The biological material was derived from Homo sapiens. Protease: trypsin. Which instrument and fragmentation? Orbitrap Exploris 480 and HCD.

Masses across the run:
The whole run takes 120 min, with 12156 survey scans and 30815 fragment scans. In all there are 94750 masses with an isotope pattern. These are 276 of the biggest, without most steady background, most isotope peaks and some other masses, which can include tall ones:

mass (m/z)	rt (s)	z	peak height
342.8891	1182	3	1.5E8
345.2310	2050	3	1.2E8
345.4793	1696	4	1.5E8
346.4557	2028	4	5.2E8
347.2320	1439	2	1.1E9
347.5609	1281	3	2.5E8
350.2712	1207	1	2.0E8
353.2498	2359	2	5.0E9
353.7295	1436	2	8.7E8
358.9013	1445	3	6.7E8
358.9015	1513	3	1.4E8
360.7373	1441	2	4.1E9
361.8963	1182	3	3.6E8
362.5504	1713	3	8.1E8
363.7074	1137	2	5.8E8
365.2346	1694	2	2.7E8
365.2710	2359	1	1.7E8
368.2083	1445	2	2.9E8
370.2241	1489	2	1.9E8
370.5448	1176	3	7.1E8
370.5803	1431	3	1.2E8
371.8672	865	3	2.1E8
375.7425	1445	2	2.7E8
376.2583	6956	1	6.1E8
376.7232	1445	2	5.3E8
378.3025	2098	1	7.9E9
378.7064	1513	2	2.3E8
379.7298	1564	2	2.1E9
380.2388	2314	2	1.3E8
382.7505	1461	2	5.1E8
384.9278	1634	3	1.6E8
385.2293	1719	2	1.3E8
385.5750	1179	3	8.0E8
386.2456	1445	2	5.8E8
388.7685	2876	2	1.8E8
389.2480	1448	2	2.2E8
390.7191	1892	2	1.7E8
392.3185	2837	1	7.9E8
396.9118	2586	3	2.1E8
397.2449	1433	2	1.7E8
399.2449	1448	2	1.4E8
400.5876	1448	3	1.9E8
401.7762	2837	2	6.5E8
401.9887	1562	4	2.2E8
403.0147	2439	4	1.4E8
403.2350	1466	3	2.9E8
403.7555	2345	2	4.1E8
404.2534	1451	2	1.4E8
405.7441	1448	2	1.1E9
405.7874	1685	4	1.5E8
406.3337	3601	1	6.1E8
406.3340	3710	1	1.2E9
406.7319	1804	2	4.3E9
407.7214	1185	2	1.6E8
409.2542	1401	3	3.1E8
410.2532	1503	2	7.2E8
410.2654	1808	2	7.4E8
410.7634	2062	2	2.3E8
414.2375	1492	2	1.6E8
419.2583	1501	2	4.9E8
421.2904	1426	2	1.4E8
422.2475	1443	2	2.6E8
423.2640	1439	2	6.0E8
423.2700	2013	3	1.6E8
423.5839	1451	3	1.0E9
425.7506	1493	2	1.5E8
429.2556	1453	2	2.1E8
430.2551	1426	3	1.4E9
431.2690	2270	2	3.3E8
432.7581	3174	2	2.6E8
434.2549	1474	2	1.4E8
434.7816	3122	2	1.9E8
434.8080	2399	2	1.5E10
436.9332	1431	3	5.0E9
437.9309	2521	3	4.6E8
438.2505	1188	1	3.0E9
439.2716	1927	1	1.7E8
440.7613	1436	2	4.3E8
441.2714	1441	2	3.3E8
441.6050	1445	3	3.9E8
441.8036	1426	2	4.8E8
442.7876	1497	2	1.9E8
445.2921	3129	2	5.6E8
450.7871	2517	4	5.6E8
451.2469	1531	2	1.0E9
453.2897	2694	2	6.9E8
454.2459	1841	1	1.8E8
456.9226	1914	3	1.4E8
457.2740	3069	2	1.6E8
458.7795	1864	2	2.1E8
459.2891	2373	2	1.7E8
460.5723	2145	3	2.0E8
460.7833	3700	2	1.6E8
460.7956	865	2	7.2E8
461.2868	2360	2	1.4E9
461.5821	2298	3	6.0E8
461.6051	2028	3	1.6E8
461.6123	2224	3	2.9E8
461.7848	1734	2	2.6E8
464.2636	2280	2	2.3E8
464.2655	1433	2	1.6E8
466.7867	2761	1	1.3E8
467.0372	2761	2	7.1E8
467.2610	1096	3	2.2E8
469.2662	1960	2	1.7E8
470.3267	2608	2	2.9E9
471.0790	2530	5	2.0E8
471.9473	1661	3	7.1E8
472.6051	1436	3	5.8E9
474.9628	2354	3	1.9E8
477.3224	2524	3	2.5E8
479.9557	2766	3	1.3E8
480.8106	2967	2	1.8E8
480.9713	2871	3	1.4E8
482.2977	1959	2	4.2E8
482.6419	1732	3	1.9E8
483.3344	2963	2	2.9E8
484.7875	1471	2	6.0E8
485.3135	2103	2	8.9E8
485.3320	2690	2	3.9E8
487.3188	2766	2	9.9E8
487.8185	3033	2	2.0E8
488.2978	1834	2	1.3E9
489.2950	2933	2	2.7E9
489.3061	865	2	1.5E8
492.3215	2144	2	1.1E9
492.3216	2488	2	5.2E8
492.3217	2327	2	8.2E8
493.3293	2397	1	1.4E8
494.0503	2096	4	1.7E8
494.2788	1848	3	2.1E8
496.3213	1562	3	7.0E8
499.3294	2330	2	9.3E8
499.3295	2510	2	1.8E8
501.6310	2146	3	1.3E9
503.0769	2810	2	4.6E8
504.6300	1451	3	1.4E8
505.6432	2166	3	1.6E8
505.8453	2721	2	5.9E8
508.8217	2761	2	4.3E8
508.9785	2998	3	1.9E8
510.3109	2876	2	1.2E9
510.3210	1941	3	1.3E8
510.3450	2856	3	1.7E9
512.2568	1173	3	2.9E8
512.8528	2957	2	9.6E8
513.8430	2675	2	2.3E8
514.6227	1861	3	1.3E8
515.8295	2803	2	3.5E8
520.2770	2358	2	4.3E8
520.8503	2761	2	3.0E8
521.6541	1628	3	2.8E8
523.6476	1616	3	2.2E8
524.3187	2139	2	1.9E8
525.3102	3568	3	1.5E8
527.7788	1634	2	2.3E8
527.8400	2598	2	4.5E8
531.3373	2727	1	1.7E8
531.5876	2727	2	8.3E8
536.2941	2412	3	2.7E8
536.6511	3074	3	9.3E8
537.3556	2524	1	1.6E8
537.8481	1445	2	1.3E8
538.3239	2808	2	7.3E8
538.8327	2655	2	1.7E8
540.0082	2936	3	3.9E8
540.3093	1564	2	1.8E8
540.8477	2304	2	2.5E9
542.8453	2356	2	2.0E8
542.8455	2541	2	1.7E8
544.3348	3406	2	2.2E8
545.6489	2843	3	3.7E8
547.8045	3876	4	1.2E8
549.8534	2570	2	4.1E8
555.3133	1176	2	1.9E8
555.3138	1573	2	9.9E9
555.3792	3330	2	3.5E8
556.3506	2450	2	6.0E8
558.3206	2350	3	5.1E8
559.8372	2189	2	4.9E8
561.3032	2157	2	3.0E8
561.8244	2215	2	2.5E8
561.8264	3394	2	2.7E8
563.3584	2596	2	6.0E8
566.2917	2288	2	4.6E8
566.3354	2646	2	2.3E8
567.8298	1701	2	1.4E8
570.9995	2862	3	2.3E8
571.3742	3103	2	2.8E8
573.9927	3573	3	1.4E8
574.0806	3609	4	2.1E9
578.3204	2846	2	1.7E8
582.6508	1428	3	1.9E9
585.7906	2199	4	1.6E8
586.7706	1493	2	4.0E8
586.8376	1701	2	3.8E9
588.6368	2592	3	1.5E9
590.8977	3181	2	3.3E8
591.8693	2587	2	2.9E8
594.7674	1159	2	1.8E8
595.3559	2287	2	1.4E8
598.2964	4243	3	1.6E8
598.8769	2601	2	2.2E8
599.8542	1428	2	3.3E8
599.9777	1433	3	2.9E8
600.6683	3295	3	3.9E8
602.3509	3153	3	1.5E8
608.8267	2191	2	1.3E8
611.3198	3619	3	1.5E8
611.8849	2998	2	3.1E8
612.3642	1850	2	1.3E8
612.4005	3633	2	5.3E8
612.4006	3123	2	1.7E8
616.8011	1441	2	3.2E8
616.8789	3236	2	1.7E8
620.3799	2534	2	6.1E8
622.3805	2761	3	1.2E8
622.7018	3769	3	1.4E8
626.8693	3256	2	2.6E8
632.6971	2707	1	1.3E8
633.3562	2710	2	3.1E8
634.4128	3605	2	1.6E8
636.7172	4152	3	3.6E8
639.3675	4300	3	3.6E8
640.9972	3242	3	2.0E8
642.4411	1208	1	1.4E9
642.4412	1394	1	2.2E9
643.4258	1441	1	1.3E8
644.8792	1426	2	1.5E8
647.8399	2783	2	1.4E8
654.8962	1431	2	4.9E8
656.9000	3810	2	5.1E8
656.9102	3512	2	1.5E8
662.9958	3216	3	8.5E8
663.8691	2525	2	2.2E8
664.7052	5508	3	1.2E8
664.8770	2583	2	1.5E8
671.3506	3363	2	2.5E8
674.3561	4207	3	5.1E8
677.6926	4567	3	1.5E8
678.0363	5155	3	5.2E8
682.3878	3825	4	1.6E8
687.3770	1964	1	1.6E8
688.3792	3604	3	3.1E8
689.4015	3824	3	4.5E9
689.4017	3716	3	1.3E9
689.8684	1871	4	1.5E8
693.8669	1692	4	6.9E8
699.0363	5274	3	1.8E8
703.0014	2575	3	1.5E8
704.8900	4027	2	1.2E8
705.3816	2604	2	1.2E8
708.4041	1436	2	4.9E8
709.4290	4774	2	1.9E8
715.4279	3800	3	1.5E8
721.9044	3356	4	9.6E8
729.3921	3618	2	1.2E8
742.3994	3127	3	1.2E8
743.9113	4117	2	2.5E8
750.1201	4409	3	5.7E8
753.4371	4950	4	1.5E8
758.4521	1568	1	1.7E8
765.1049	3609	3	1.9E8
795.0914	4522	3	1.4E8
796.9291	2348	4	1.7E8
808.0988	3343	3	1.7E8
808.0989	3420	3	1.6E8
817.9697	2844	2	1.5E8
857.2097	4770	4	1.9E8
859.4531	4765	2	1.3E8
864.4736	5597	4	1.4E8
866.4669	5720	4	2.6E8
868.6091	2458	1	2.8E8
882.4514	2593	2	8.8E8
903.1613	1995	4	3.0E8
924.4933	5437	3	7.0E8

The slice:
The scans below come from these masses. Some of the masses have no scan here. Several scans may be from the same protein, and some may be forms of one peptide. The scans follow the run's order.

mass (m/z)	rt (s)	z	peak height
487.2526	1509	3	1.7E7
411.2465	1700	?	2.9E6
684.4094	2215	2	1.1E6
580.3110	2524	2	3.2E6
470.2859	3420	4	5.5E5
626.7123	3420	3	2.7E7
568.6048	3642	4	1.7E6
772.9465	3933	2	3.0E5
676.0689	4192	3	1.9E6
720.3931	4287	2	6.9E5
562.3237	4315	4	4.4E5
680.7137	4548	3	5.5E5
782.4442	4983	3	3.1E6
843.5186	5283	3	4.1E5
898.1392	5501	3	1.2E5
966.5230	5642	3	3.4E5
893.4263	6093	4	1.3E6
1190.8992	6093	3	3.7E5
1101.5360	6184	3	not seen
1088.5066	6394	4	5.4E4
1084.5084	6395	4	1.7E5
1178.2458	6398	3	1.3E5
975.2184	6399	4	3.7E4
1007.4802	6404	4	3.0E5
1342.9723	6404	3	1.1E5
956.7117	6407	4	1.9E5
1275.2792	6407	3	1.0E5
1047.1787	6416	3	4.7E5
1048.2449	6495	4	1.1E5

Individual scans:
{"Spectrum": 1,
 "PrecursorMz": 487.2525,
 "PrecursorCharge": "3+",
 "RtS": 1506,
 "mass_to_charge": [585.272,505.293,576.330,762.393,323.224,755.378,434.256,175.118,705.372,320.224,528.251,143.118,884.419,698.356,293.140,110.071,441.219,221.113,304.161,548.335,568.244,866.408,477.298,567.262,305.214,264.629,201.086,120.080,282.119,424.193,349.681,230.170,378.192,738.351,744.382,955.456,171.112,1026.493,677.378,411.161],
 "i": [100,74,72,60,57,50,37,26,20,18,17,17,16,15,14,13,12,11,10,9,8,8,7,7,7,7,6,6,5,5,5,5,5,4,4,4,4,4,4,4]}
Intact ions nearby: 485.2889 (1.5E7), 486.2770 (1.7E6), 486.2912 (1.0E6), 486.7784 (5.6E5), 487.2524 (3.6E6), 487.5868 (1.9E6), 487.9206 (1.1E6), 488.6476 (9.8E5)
Ion assignments:
  110.071 imm H
  175.118 y1
  221.113 y3^2
  304.161 y2
  305.214 cleaved tag
  424.193 y3-NH3
  441.219 y3
  548.335 a3
  576.330 b3
  866.408 y7-H2O
  884.419 y7
Best match: [TMTpro]-GDVSVQEHER
Confidence: possible
Protein: Contactin-3 (CNTN3, Q9P232), if the peptide is right

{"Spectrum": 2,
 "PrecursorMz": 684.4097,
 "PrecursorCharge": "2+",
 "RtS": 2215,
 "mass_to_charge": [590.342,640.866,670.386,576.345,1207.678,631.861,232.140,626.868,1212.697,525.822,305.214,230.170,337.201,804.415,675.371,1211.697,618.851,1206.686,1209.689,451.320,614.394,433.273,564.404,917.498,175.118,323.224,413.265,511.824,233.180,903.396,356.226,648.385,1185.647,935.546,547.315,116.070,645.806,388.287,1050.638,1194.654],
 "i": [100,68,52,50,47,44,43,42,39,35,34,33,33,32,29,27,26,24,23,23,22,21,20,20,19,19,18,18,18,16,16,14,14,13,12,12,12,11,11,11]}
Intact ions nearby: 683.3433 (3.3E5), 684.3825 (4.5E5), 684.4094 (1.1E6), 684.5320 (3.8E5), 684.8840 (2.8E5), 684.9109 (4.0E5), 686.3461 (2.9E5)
Ion assignments:
  305.214 cleaved tag
  433.273 b1
  451.320 y1
  564.404 y2
  675.371 b4
  804.415 b5
  917.498 b6
  935.546 y6
Best match: [TMTpro]-QGANEIK[TMTpro]
Confidence: probable
Protein: Homeobox-containing protein 1 (HMBOX1, Q6NT76)

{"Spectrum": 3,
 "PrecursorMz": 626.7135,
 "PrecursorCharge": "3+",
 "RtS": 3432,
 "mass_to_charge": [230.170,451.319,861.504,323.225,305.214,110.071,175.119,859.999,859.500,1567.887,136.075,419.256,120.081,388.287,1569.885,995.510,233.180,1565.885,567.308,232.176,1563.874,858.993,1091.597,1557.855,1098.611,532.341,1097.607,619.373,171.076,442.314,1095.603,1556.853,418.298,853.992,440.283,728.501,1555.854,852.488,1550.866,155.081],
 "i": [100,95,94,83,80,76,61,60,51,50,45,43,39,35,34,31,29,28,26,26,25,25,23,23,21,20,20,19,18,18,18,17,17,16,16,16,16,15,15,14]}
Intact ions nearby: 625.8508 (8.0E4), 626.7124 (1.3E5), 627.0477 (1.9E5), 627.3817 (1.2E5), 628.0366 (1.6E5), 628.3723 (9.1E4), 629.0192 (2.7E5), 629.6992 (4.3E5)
Ion assignments:
  120.081 imm F
  305.214 cleaved tag
  419.256 b1
  442.314 y2^2
  451.319 y1
  532.341 b2
  619.373 b3
  995.510 b6
Best match: [TMTpro]-NISFNDK[TMTpro]K[TMTpro]
Confidence: confident
Protein: Moesin (MSN, P26038) (or a close relative)

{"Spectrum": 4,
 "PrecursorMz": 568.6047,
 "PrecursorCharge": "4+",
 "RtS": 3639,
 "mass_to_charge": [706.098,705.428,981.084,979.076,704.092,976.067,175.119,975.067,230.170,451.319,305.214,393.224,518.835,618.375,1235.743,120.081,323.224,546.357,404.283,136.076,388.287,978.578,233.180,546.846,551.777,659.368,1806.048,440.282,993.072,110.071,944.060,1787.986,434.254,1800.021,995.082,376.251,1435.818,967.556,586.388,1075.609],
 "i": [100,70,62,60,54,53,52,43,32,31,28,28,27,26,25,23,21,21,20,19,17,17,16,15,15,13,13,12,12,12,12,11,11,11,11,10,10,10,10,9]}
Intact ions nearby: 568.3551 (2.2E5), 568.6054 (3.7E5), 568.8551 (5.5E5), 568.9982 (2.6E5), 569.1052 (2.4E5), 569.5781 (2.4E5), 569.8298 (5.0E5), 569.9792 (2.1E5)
Ion assignments:
  120.081 imm F
  175.119 y1
  305.214 cleaved tag
  393.224 y3
  404.283 b1
  518.835 b4^2
  546.357 b7^3
  618.375 y8^2
  1235.743 y8
  1435.818 y10
Best match: [TMTpro]-VK[TMTpro]AEPAK[TMTpro]IEAFR
Confidence: confident
Protein: Phosphoglycerate kinase 1 (PGK1, P00558)

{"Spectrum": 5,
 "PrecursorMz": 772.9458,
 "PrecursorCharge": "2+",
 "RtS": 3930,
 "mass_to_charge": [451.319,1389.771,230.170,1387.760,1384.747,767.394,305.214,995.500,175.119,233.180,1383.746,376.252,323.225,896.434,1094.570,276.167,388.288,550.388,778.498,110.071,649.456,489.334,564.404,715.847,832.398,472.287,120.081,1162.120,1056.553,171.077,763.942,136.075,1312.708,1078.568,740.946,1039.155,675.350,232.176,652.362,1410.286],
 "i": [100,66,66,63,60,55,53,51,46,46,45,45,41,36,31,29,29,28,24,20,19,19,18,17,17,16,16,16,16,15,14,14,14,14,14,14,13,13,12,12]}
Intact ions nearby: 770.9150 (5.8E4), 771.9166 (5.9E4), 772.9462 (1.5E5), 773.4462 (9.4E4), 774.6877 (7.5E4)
Ion assignments:
  305.214 cleaved tag
  376.252 b1
  451.319 y1
  489.334 b2
  550.388 y2
  649.456 y3
  652.362 b3
  763.942 p-H2O^2
  767.394 b4
  778.498 y4
  896.434 b5
  995.500 b6
  1056.553 y6
  1094.570 b7
Best match: [TMTpro]-ALM[Dioxidation]DEVVK[TMTpro]
Confidence: probable
Protein: Phosphoglycerate kinase 1 (PGK1, P00558)

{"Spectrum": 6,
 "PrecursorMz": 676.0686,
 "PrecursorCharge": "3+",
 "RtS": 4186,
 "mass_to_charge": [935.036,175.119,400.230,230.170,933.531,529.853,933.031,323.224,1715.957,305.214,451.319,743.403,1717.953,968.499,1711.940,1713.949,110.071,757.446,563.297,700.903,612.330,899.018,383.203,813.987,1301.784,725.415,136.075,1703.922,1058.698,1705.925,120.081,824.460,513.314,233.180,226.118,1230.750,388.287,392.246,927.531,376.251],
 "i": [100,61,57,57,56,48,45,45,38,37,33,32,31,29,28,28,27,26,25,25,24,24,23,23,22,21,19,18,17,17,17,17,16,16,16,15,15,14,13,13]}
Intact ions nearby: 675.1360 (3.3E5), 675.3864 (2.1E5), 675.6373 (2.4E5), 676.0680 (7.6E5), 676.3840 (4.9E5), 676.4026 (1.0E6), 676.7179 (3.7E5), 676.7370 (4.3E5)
Ion assignments:
  136.075 imm Y
  175.119 y1
  305.214 cleaved tag
  383.203 y3-NH3
  392.246 b1
  400.230 y3
  513.314 y4
  529.853 y6^2
  612.330 b3
  700.903 b8^2
  725.415 b4
  757.446 b9^2
  813.987 b10^2
  968.499 b7
  1058.698 y6
  1230.750 y8
  1301.784 y9
Best match: [TMTpro]-SGYLAGDK[TMTpro]LLPQR
Confidence: confident
Protein: Moesin (MSN, P26038)

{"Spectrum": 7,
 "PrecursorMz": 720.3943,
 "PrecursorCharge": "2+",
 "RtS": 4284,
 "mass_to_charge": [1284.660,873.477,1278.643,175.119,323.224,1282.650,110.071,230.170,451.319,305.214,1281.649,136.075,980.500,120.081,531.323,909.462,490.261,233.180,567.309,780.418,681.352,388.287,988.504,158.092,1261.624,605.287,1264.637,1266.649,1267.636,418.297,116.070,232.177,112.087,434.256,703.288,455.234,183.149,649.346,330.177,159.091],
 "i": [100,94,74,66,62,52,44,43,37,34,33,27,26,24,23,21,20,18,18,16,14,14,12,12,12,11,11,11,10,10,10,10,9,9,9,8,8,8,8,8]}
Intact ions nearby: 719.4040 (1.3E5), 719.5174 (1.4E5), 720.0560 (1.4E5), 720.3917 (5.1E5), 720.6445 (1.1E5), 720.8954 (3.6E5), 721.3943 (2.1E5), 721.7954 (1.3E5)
Ion assignments:
  112.087 imm R-NH3
  120.081 imm F
  158.092 y1-NH3
  175.119 y1
  305.214 cleaved tag
  330.177 y3-NH3
  531.323 y5
  567.309 b2
  681.352 b4
  780.418 b5
  873.477 y9
  909.462 b6
  980.500 b7
  988.504 y10
Best match: [TMTpro]-FDGGVEAIATR
Confidence: confident
Protein: Mannosyl-oligosaccharide 1,2-alpha-mannosidase IA (MAN1A1, P33908)

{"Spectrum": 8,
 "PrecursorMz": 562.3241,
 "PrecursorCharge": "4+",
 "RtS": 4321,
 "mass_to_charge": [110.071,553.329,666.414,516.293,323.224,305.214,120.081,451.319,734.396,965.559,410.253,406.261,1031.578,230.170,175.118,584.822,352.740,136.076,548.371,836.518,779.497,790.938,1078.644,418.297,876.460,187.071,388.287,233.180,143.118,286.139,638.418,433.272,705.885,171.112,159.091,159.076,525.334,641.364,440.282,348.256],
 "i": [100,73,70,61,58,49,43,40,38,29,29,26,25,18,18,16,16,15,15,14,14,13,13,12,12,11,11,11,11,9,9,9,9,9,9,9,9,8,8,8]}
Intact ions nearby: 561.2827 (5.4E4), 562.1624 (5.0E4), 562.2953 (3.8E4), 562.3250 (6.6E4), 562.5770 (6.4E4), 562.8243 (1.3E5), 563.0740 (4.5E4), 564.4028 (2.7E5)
Ion assignments:
  110.071 imm H
  120.081 imm F
  143.118 internal-IG-CO
  159.076 internal-GE-CO
  171.112 internal-IG
  187.071 internal-GE
  305.214 cleaved tag
  352.740 y3^2
  406.261 b1
  410.253 y4^2
  451.319 y1
  516.293 y6^2
  525.334 a2
  548.371 y2
  553.329 b2
  584.822 y7^2
  638.418 a3
  641.364 y8^2
  666.414 b3
  705.885 y9^2
  734.396 y10^2
  779.497 b4
  790.938 y11^2
  836.518 b5
  965.559 b6
  1031.578 y6
  1078.644 b7
Best match: [TMTpro]-TFIIGELHPDDRPK[TMTpro]
Confidence: confident
Protein: Cytochrome b5 (CYB5A, P00167)

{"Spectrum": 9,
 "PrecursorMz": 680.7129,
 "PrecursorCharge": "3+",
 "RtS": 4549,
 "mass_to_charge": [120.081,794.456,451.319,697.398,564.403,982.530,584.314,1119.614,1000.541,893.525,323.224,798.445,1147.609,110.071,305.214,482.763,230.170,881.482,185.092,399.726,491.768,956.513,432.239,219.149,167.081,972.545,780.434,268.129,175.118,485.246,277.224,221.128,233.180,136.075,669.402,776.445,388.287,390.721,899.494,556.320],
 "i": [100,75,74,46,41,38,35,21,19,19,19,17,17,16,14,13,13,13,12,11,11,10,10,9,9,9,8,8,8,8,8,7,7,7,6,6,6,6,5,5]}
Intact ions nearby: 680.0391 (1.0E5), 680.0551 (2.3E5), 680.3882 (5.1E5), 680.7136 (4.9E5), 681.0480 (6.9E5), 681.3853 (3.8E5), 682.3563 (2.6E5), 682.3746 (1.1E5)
Ion assignments:
  120.081 imm F
  305.214 cleaved tag
  390.721 b7-H2O^2
  399.726 b7^2
  451.319 y1
  485.246 b4
  491.768 b9-H2O^2
  556.320 a5
  564.403 y2
  584.314 b5
  669.402 a6
  697.398 b6
  776.445 y4-H2O
  780.434 b7-H2O
  794.456 y4
  798.445 b7
  881.482 b8-H2O
  893.525 y5
  899.494 b8
  972.545 a9
  982.530 b9-H2O
  1000.541 b9
  1119.614 a10
  1147.609 b10
Best match: NRDVVLTTTFVDDIK[TMTpro]
Confidence: confident
Protein: Complement component C9 (C9, P02748)

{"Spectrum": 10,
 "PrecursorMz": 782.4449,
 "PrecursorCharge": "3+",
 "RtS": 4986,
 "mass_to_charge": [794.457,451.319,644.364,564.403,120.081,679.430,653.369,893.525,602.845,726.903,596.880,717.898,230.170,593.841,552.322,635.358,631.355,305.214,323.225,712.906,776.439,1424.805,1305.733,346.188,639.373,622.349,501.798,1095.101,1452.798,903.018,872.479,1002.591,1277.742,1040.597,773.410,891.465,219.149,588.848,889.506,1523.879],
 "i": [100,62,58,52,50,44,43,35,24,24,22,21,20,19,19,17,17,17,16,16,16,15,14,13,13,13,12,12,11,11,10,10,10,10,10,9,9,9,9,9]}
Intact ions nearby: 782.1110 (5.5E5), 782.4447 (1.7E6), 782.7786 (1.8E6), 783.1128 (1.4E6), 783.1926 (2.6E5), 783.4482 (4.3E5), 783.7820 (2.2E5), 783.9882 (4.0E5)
Relative to scan 9, this peptide measures about 305.20 Da heavier. Shared peaks include that scan's y1, y2, y4 and y5. Moved by the same mass, divided by the ion's charge: that scan's b5 to 889.506, b6 to 1002.591, b7^2 to 552.322, b9 to 1305.733, b10 to 1452.798.
Ion assignments:
  120.081 imm F
  305.214 cleaved tag
  346.188 b3^2
  451.319 y1
  501.798 b6^2
  552.322 b7^2
  564.403 y2
  593.841 b8-H2O^2
  602.845 b8^2
  644.364 b9-H2O^2
  653.369 b9^2
  679.430 y3
  717.898 b10-H2O^2
  726.903 b10^2
  773.410 b4-NH3
  776.439 b11^2
  794.457 y4
  872.479 b5-NH3
  889.506 b5
  891.465 b13^2
  893.525 y5
  1002.591 b6
  1040.597 y6
  1277.742 a9
  1305.733 b9
  1424.805 a10
  1452.798 b10
Best match: [TMTpro]-N[Deamidated]RDVVLTTTFVDDIK[TMTpro]
Confidence: probable
Protein: Complement component C9 (C9, P02748)

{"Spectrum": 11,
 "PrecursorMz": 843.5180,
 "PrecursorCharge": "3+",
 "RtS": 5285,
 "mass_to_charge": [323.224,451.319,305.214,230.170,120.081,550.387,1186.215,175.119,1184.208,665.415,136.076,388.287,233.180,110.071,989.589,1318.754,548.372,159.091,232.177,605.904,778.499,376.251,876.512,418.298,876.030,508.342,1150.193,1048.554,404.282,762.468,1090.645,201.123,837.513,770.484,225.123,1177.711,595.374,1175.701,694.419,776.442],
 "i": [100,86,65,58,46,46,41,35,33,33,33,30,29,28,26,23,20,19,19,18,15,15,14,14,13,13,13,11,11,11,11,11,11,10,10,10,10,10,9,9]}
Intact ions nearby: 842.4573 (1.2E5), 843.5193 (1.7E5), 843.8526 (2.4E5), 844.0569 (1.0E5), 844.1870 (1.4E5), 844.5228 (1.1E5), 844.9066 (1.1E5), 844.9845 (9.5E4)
Ion assignments:
  225.123 b2-H2O
  305.214 cleaved tag
  451.319 y1
  550.387 y2
  605.904 y5^2
  665.415 y3
  762.468 internal-TLDK[TMTpro]
  770.484 y8^2
  776.442 internal-DK[TMTpro]LD
  778.499 y4
  837.513 p-H2O^3
  876.030 b10^2
  876.512 b5
  989.589 b6
  1090.645 b7
  1318.754 b9
Best match: [Acetyl]-SLSNK[TMTpro]LTLDK[TMTpro]LDVK[TMTpro]
Confidence: confident
Protein: Phosphoglycerate kinase 1 (PGK1, P00558)

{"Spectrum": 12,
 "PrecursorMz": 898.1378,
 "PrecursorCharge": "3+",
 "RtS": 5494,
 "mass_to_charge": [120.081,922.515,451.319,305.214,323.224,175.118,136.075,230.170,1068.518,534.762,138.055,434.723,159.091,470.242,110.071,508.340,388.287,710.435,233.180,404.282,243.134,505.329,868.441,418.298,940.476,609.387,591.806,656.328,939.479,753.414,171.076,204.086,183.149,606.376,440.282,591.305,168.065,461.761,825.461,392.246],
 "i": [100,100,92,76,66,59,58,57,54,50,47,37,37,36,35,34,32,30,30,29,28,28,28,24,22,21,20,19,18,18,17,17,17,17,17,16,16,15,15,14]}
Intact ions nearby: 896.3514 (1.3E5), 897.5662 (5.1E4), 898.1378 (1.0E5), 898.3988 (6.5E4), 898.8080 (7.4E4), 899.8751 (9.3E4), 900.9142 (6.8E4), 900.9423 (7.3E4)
Ion assignments:
  120.081 imm F
  243.134 internal-EL
  305.214 cleaved tag
  404.282 b1
  451.319 y1
  461.761 y6^2
  505.329 b2
  508.340 y2
  606.376 b3
  609.387 y3
  710.435 y4
  753.414 b4
  825.461 y5
  868.441 b5
  922.515 y6
  939.479 b6
  940.476 b6 isotope
  1068.518 b7
Best match: [TMTpro]-VTTM[Oxidation]DAELEFAIQPN[Deamidated]TTGK[TMTpro] picked at isotope +1
Confidence: probable
Protein: Moesin (MSN, P26038) (or a close relative)

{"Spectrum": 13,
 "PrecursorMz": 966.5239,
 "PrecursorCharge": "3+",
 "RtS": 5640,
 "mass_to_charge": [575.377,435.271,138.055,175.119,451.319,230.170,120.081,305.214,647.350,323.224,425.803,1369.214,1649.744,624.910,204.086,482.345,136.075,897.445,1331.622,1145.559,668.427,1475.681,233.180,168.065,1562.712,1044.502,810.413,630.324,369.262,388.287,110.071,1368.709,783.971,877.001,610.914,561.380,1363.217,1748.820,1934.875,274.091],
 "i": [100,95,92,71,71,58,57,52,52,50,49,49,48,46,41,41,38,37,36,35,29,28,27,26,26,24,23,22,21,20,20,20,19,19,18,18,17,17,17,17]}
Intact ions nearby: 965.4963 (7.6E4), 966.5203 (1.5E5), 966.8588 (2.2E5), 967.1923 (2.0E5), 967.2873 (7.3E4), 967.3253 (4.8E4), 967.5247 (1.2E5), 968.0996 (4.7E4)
Ion assignments:
  120.081 imm F
  136.075 imm Y
  175.119 y1
  305.214 cleaved tag
  369.262 b1^2
  425.803 b2^2
  435.271 y3
  482.345 b3^2
  575.377 b5^2
  624.910 b6^2
  630.324 y5-NH3
  647.350 y5
  668.427 b7^2
  783.971 b10^2
  810.413 y6
  877.001 b12^2
  897.445 y7
  1145.559 y9
  1331.622 y11
  1475.681 y13
  1562.712 y14
  1649.744 y15
  1748.820 y16
  1934.875 y18
Best match: [TMTpro]-K[TMTpro]LIGEVSSGSGETFSYPDFLR
Confidence: confident
Protein: Allograft inflammatory factor 1 (AIF1, P55008)

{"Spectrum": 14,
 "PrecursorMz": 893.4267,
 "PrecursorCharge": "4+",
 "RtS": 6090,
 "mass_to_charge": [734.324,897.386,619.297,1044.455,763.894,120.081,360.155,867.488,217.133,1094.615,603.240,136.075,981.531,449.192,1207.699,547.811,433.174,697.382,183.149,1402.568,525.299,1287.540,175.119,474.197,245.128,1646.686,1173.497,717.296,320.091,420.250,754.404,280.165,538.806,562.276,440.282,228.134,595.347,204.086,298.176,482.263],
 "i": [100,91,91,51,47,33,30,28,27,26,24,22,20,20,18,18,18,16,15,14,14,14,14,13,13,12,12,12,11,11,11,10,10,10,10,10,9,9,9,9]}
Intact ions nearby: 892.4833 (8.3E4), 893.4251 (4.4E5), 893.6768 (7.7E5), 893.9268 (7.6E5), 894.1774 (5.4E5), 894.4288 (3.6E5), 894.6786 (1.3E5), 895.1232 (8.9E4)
Ion assignments:
  120.081 imm F
  136.075 imm Y
  175.119 y1
  217.133 internal-PF-CO
  228.134 internal-IN
  245.128 internal-PF
  280.165 internal-PLS-H2O
  298.176 internal-PLS
  320.091 internal-GM[Oxidation]D
  360.155 internal-PFD
  433.174 internal-LGM[Oxidation]D
  449.192 y3
  474.197 internal-PFDN
  562.276 y4
  603.240 internal-PFDNE
  619.297 y5
  697.382 b4
  717.296 y6-NH3
  734.324 y6
  754.404 b5
  867.488 b6
  897.386 y7
  981.531 b7
  1044.455 y8
  1094.615 b8
  1173.497 y9
  1207.699 b9
  1287.540 y10
  1402.568 y11
  1646.686 y13
Best match: [TMTpro]-TAGYGINILGM[Oxidation]DPLSTPFDNEFYN[Deamidated]GLC[Carbamidomethyl]NR
Confidence: probable
Protein: Complement component C9 (C9, P02748)

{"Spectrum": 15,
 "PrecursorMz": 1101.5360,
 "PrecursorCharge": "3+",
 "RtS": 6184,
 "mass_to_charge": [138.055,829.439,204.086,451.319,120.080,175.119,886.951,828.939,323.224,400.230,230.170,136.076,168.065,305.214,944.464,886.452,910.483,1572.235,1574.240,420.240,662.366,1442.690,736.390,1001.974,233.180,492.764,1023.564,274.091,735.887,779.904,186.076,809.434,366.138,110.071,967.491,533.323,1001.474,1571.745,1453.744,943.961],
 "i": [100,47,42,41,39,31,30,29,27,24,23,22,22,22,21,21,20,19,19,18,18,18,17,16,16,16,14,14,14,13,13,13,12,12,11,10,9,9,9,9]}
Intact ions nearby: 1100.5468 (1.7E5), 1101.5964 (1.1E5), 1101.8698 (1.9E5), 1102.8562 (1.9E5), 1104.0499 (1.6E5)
Ion assignments:
  120.080 imm F
  136.076 imm Y
  175.119 y1
  305.214 cleaved tag
  400.230 y3
  420.240 b1
  492.764 y8^2
  533.323 b2
  662.366 b3
  735.887 y12^2
  736.390 y12^2 isotope
  809.434 b4
  828.939 y14^2
  829.439 y14^2 isotope
  886.452 y15^2
  886.951 y15^2 isotope
  910.483 b5
  943.961 y16^2
  967.491 y8-NH3
  1001.474 y17^2
  1001.974 y17^2 isotope
  1023.564 b6
  1453.744 y12-NH3
Best match: [TMTpro]-DLEFTIYDDDDVSPFLEGLEERPQR
Confidence: confident
Protein: Proteasome subunit alpha type-1 (PSMA1, P25786)

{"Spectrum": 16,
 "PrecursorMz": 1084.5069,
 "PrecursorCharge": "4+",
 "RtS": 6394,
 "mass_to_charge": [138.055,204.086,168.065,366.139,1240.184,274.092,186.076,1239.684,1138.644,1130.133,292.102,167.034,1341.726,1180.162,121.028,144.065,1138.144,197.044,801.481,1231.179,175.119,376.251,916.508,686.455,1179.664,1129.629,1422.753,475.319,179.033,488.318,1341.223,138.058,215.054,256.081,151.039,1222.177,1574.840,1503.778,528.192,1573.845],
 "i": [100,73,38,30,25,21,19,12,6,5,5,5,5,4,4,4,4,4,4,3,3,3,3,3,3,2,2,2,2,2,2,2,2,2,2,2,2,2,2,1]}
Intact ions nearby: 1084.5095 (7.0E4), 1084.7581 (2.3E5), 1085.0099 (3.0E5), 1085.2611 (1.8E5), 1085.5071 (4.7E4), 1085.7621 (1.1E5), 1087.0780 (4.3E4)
Ion assignments:
  138.055 HexNAc fragment oxonium
  144.065 HexNAc fragment oxonium
  168.065 HexNAc-2H2O oxonium
  175.119 y1
  186.076 HexNAc-H2O oxonium
  204.086 HexNAc oxonium
  274.092 NeuAc-H2O oxonium
  292.102 NeuAc oxonium
  366.139 HexHexNAc oxonium
  376.251 b1
  475.319 b2
  488.318 y4
  528.192 Hex2HexNAc oxonium
  686.455 y6
  801.481 y7
  916.508 y8
  1138.144 Y0^2
  1138.644 Y0^2 isotope
  1239.684 y11-NH3
  1341.223 Y2^2
  1341.726 Y2^2 isotope
  1573.845 y14
  1574.840 y14 isotope
Best match: [TMTpro]-AVNITSENLIDDVVSLIR, glycosylated (about 2060 Da of glycan, composition uncertain)
Confidence: probable
Protein: Complement component C9 (C9, P02748)

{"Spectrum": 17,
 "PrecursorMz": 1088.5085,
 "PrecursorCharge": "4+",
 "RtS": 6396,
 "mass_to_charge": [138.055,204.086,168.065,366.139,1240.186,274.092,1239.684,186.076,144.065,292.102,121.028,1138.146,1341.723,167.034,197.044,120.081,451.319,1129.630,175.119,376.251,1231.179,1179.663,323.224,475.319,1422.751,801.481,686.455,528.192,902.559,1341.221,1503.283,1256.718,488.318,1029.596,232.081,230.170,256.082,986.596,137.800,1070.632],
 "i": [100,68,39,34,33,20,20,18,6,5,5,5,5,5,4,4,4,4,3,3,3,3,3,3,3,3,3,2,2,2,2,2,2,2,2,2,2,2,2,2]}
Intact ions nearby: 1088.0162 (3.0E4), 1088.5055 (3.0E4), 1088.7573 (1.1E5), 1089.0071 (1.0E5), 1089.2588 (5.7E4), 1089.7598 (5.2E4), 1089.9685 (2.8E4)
Ion assignments:
  138.055 HexNAc fragment oxonium
  144.065 HexNAc fragment oxonium
  168.065 HexNAc-2H2O oxonium
  175.119 y1
  186.076 HexNAc-H2O oxonium
  204.086 HexNAc oxonium
  274.092 NeuAc-H2O oxonium
  292.102 NeuAc oxonium
  366.139 HexHexNAc oxonium
  376.251 b1
  475.319 b2
  488.318 y4
  528.192 Hex2HexNAc oxonium
  686.455 y6
  801.481 y7
  1029.596 y9
  1138.146 Y0^2
  1239.684 y11-NH3
  1256.718 y11
  1341.221 Y2^2
  1341.723 Y2^2 isotope
  1503.283 Y4^2
Best match: [TMTpro]-AVN[Glycan:HexNAc4Hex6NeuAc1]ITSENLIDDVVSLIR
Confidence: probable
Protein: Complement component C9 (C9, P02748)

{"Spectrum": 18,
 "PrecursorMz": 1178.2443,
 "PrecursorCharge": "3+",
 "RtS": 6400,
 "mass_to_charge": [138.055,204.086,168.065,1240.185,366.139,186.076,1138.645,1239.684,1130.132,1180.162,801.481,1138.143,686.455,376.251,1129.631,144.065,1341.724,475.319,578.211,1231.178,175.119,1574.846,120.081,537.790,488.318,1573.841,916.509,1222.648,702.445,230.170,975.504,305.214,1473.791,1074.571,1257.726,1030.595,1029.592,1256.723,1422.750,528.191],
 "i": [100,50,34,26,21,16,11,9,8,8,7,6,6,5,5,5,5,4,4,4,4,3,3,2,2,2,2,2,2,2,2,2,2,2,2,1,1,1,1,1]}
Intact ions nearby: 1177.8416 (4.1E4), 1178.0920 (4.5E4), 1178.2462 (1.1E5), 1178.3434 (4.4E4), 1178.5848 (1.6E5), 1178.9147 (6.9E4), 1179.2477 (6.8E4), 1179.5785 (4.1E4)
Ion assignments: -
Best match: no reliable match

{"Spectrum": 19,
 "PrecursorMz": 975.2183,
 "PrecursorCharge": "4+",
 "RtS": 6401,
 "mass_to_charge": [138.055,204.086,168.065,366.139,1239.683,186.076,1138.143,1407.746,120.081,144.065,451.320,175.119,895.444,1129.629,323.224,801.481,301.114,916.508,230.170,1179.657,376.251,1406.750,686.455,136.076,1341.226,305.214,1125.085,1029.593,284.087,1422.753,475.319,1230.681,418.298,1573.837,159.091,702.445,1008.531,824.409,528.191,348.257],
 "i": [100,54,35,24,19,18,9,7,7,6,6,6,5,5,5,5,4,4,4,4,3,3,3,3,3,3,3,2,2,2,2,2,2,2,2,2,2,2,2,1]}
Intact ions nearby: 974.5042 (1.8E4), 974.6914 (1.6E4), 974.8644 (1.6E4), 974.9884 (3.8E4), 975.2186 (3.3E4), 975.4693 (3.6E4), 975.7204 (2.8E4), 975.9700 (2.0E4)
Ion assignments:
  138.055 HexNAc fragment oxonium
  144.065 HexNAc fragment oxonium
  168.065 HexNAc-2H2O oxonium
  175.119 y1
  186.076 HexNAc-H2O oxonium
  204.086 HexNAc oxonium
  305.214 cleaved tag
  348.257 a1
  366.139 HexHexNAc oxonium
  376.251 b1
  475.319 b2
  528.191 Hex2HexNAc oxonium
  686.455 y6
  702.445 b4
  801.481 y7
  916.508 y8
  1029.593 y9
  1138.143 Y0^2
  1239.683 y11-NH3
  1341.226 Y2^2
  1573.837 y14
Best match: [TMTpro]-AVN[Glycan:HexNAc4Hex5]ITSENLIDDVVSLIR
Confidence: probable
Protein: Complement component C9 (C9, P02748)

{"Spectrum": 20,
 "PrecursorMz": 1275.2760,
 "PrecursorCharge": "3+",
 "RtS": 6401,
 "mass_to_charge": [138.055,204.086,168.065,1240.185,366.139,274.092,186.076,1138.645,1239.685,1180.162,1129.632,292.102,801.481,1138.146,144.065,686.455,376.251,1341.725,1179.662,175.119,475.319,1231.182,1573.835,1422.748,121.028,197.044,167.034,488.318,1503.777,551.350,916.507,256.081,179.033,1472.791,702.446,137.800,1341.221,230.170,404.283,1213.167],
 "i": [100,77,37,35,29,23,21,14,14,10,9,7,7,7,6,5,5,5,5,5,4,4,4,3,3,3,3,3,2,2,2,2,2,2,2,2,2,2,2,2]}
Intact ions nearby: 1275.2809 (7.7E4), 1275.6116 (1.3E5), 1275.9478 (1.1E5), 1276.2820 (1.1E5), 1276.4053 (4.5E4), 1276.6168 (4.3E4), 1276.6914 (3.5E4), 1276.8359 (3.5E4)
Ion assignments:
  138.055 HexNAc fragment oxonium
  144.065 HexNAc fragment oxonium
  168.065 HexNAc-2H2O oxonium
  175.119 y1
  186.076 HexNAc-H2O oxonium
  204.086 HexNAc oxonium
  274.092 NeuAc-H2O oxonium
  292.102 NeuAc oxonium
  366.139 HexHexNAc oxonium
  376.251 b1
  475.319 b2
  488.318 y4
  686.455 y6
  702.446 b4
  801.481 y7
  916.507 y8
  1138.146 Y0^2
  1138.645 Y0^2 isotope
  1239.685 y11-NH3
  1341.221 Y2^2
  1341.725 Y2^2 isotope
  1472.791 y13
  1573.835 y14
Best match: [TMTpro]-AVN[Glycan:HexNAc3Hex4NeuAc1]ITSENLIDDVVSLIR
Confidence: probable
Protein: Complement component C9 (C9, P02748)

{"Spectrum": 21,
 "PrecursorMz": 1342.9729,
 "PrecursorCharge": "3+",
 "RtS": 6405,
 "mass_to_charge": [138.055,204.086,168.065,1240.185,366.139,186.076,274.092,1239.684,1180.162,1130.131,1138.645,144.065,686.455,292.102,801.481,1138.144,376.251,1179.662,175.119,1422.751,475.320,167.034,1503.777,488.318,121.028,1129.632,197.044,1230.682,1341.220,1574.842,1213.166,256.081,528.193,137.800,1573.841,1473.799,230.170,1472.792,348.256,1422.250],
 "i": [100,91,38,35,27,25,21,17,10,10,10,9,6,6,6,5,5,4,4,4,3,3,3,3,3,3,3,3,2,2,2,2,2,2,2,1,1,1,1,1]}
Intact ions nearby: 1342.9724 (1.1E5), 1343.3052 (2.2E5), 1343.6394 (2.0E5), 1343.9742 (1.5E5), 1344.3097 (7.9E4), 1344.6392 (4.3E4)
Ion assignments:
  138.055 HexNAc fragment oxonium
  144.065 HexNAc fragment oxonium
  168.065 HexNAc-2H2O oxonium
  175.119 y1
  186.076 HexNAc-H2O oxonium
  204.086 HexNAc oxonium
  274.092 NeuAc-H2O oxonium
  292.102 NeuAc oxonium
  348.256 a1
  366.139 HexHexNAc oxonium
  376.251 b1
  475.320 b2
  488.318 y4
  528.193 Hex2HexNAc oxonium
  686.455 y6
  801.481 y7
  1138.144 Y0^2
  1138.645 Y0^2 isotope
  1239.684 y11-NH3
  1341.220 Y2^2
  1422.250 Y3^2
  1422.751 Y3^2 isotope
  1472.792 y13
  1473.799 y13 isotope
  1573.841 y14
  1574.842 y14 isotope
Best match: [TMTpro]-AVN[Glycan:HexNAc4Hex4NeuAc1]ITSENLIDDVVSLIR
Confidence: probable
Protein: Complement component C9 (C9, P02748)

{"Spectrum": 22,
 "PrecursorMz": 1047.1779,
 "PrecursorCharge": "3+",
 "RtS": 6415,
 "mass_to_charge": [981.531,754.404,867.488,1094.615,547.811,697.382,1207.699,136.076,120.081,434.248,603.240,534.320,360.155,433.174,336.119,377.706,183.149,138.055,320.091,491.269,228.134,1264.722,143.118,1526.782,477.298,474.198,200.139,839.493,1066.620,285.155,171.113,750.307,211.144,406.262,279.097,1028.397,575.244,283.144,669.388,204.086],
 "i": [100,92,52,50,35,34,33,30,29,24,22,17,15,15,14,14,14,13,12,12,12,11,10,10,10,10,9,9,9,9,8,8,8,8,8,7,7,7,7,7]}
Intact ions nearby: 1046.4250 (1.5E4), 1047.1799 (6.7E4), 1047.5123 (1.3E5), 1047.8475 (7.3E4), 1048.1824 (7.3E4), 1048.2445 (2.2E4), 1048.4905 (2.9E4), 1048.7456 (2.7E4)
Against scan 14, the neutral mass is about 431.17 Da lighter. Shared peaks include that scan's b4, b5, b6, b7, b8 and b9.
Ion assignments:
  120.081 imm F
  136.076 imm Y
  171.113 y2-H2O
  183.149 internal-PL-CO
  200.139 internal-IN-CO
  211.144 internal-PL
  228.134 internal-IN
  285.155 y3-H2O
  320.091 internal-GM[Oxidation]D
  360.155 internal-PFD
  406.262 b1
  433.174 internal-LGM[Oxidation]D
  474.198 internal-PFDN
  477.298 b2
  534.320 b3
  603.240 internal-PFDNE
  669.388 a4
  697.382 b4
  750.307 internal-PFDNEF
  754.404 b5
  839.493 a6
  867.488 b6
  981.531 b7
  1066.620 a8
  1094.615 b8
  1207.699 b9
  1264.722 b10
  1526.782 b12
Best match: [TMTpro]-TAGYGINILGM[Oxidation]DPLSTPFDNEFYNGL
Confidence: probable
Protein: Complement component C9 (C9, P02748)

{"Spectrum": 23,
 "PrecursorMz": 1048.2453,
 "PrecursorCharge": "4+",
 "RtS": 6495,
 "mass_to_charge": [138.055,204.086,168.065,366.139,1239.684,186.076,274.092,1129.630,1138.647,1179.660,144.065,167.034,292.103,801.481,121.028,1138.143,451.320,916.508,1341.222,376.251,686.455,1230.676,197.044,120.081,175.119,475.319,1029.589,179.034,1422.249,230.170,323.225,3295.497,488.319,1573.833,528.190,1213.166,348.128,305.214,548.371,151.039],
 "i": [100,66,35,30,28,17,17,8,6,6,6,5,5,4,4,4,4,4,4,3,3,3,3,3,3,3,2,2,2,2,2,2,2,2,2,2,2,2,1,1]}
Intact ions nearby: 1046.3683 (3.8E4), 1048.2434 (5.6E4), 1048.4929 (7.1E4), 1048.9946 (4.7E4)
Ion assignments:
  138.055 HexNAc fragment oxonium
  144.065 HexNAc fragment oxonium
  168.065 HexNAc-2H2O oxonium
  175.119 y1
  186.076 HexNAc-H2O oxonium
  204.086 HexNAc oxonium
  274.092 NeuAc-H2O oxonium
  292.103 NeuAc oxonium
  305.214 cleaved tag
  366.139 HexHexNAc oxonium
  376.251 b1
  475.319 b2
  488.319 y4
  528.190 Hex2HexNAc oxonium
  686.455 y6
  801.481 y7
  916.508 y8
  1029.589 y9
  1138.143 Y0^2
  1138.647 Y0^2 isotope
  1239.684 y11-NH3
  1341.222 Y2^2
  1422.249 Y3^2
  1573.833 y14
Best match: [TMTpro]-AVN[Glycan:HexNAc4Hex5NeuAc1]ITSENLIDDVVSLIR picked at isotope +1
Confidence: probable
Protein: Complement component C9 (C9, P02748)

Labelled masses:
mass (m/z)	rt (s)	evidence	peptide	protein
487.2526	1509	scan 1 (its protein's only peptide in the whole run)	[TMTpro]-GDVSVQEHER (only a guess)	CNTN3, if the peptide is right (rests on one peptide)
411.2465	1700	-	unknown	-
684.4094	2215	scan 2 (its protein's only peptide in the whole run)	[TMTpro]-QGANEIK[TMTpro]	HMBOX1 (rests on one peptide)
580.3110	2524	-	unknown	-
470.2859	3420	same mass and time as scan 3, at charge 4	[TMTpro]-NISFNDK[TMTpro]K[TMTpro]	MSN (or a close relative)
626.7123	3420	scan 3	[TMTpro]-NISFNDK[TMTpro]K[TMTpro]	MSN (or a close relative)
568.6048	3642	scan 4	[TMTpro]-VK[TMTpro]AEPAK[TMTpro]IEAFR	PGK1
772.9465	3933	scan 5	[TMTpro]-ALM[Dioxidation]DEVVK[TMTpro]	PGK1
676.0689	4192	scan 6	[TMTpro]-SGYLAGDK[TMTpro]LLPQR	MSN
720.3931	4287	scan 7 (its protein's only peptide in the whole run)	[TMTpro]-FDGGVEAIATR	MAN1A1 (rests on one peptide)
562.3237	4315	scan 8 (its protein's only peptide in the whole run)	[TMTpro]-TFIIGELHPDDRPK[TMTpro]	CYB5A (rests on one peptide)
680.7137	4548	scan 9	NRDVVLTTTFVDDIK[TMTpro]	C9
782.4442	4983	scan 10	[TMTpro]-N[Deamidated]RDVVLTTTFVDDIK[TMTpro]	C9
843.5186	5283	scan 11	[Acetyl]-SLSNK[TMTpro]LTLDK[TMTpro]LDVK[TMTpro]	PGK1
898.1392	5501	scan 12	[TMTpro]-VTTM[Oxidation]DAELEFAIQPN[Deamidated]TTGK[TMTpro] picked at isotope +1	MSN (or a close relative)
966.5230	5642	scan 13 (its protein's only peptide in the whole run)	[TMTpro]-K[TMTpro]LIGEVSSGSGETFSYPDFLR	AIF1 (rests on one peptide)
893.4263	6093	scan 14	[TMTpro]-TAGYGINILGM[Oxidation]DPLSTPFDNEFYN[Deamidated]GLC[Carbamidomethyl]NR	C9
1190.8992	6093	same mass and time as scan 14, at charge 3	[TMTpro]-TAGYGINILGM[Oxidation]DPLSTPFDNEFYN[Deamidated]GLC[Carbamidomethyl]NR	C9
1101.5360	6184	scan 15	[TMTpro]-DLEFTIYDDDDVSPFLEGLEERPQR	PSMA1
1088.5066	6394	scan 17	[TMTpro]-AVN[Glycan:HexNAc4Hex6NeuAc1]ITSENLIDDVVSLIR	C9
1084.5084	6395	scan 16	[TMTpro]-AVNITSENLIDDVVSLIR carrying about 2060 Da of N-glycan of unsettled composition	C9
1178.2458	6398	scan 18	unknown	-
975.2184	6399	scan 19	[TMTpro]-AVN[Glycan:HexNAc4Hex5]ITSENLIDDVVSLIR	C9
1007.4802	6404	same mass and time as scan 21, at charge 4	[TMTpro]-AVN[Glycan:HexNAc4Hex4NeuAc1]ITSENLIDDVVSLIR	C9
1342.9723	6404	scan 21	[TMTpro]-AVN[Glycan:HexNAc4Hex4NeuAc1]ITSENLIDDVVSLIR	C9
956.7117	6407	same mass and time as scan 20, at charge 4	[TMTpro]-AVN[Glycan:HexNAc3Hex4NeuAc1]ITSENLIDDVVSLIR	C9
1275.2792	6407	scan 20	[TMTpro]-AVN[Glycan:HexNAc3Hex4NeuAc1]ITSENLIDDVVSLIR	C9
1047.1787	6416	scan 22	[TMTpro]-TAGYGINILGM[Oxidation]DPLSTPFDNEFYNGL	C9
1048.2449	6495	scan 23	[TMTpro]-AVN[Glycan:HexNAc4Hex5NeuAc1]ITSENLIDDVVSLIR picked at isotope +1	C9

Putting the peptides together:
- Scans 3, 6 and 12: 3 peptides of Moesin (MSN, P26038). These scans cover residues 9-27, 144-156 and 247-254 of its 577 residues. 2 of the peptides could also come from a close relative.
- Scans 4, 5 and 11: 3 peptides of Phosphoglycerate kinase 1 (PGK1, P00558). These scans cover residues 2-15, 140-151 and 354-361 of its 417 residues.
- Scans 9, 10, 14, 16, 17, 19, 20, 21, 22 and 23: 4 peptides of Complement component C9 (C9, P02748). These scans cover residues 155-183, 310-324 and 413-430 of its 559 residues.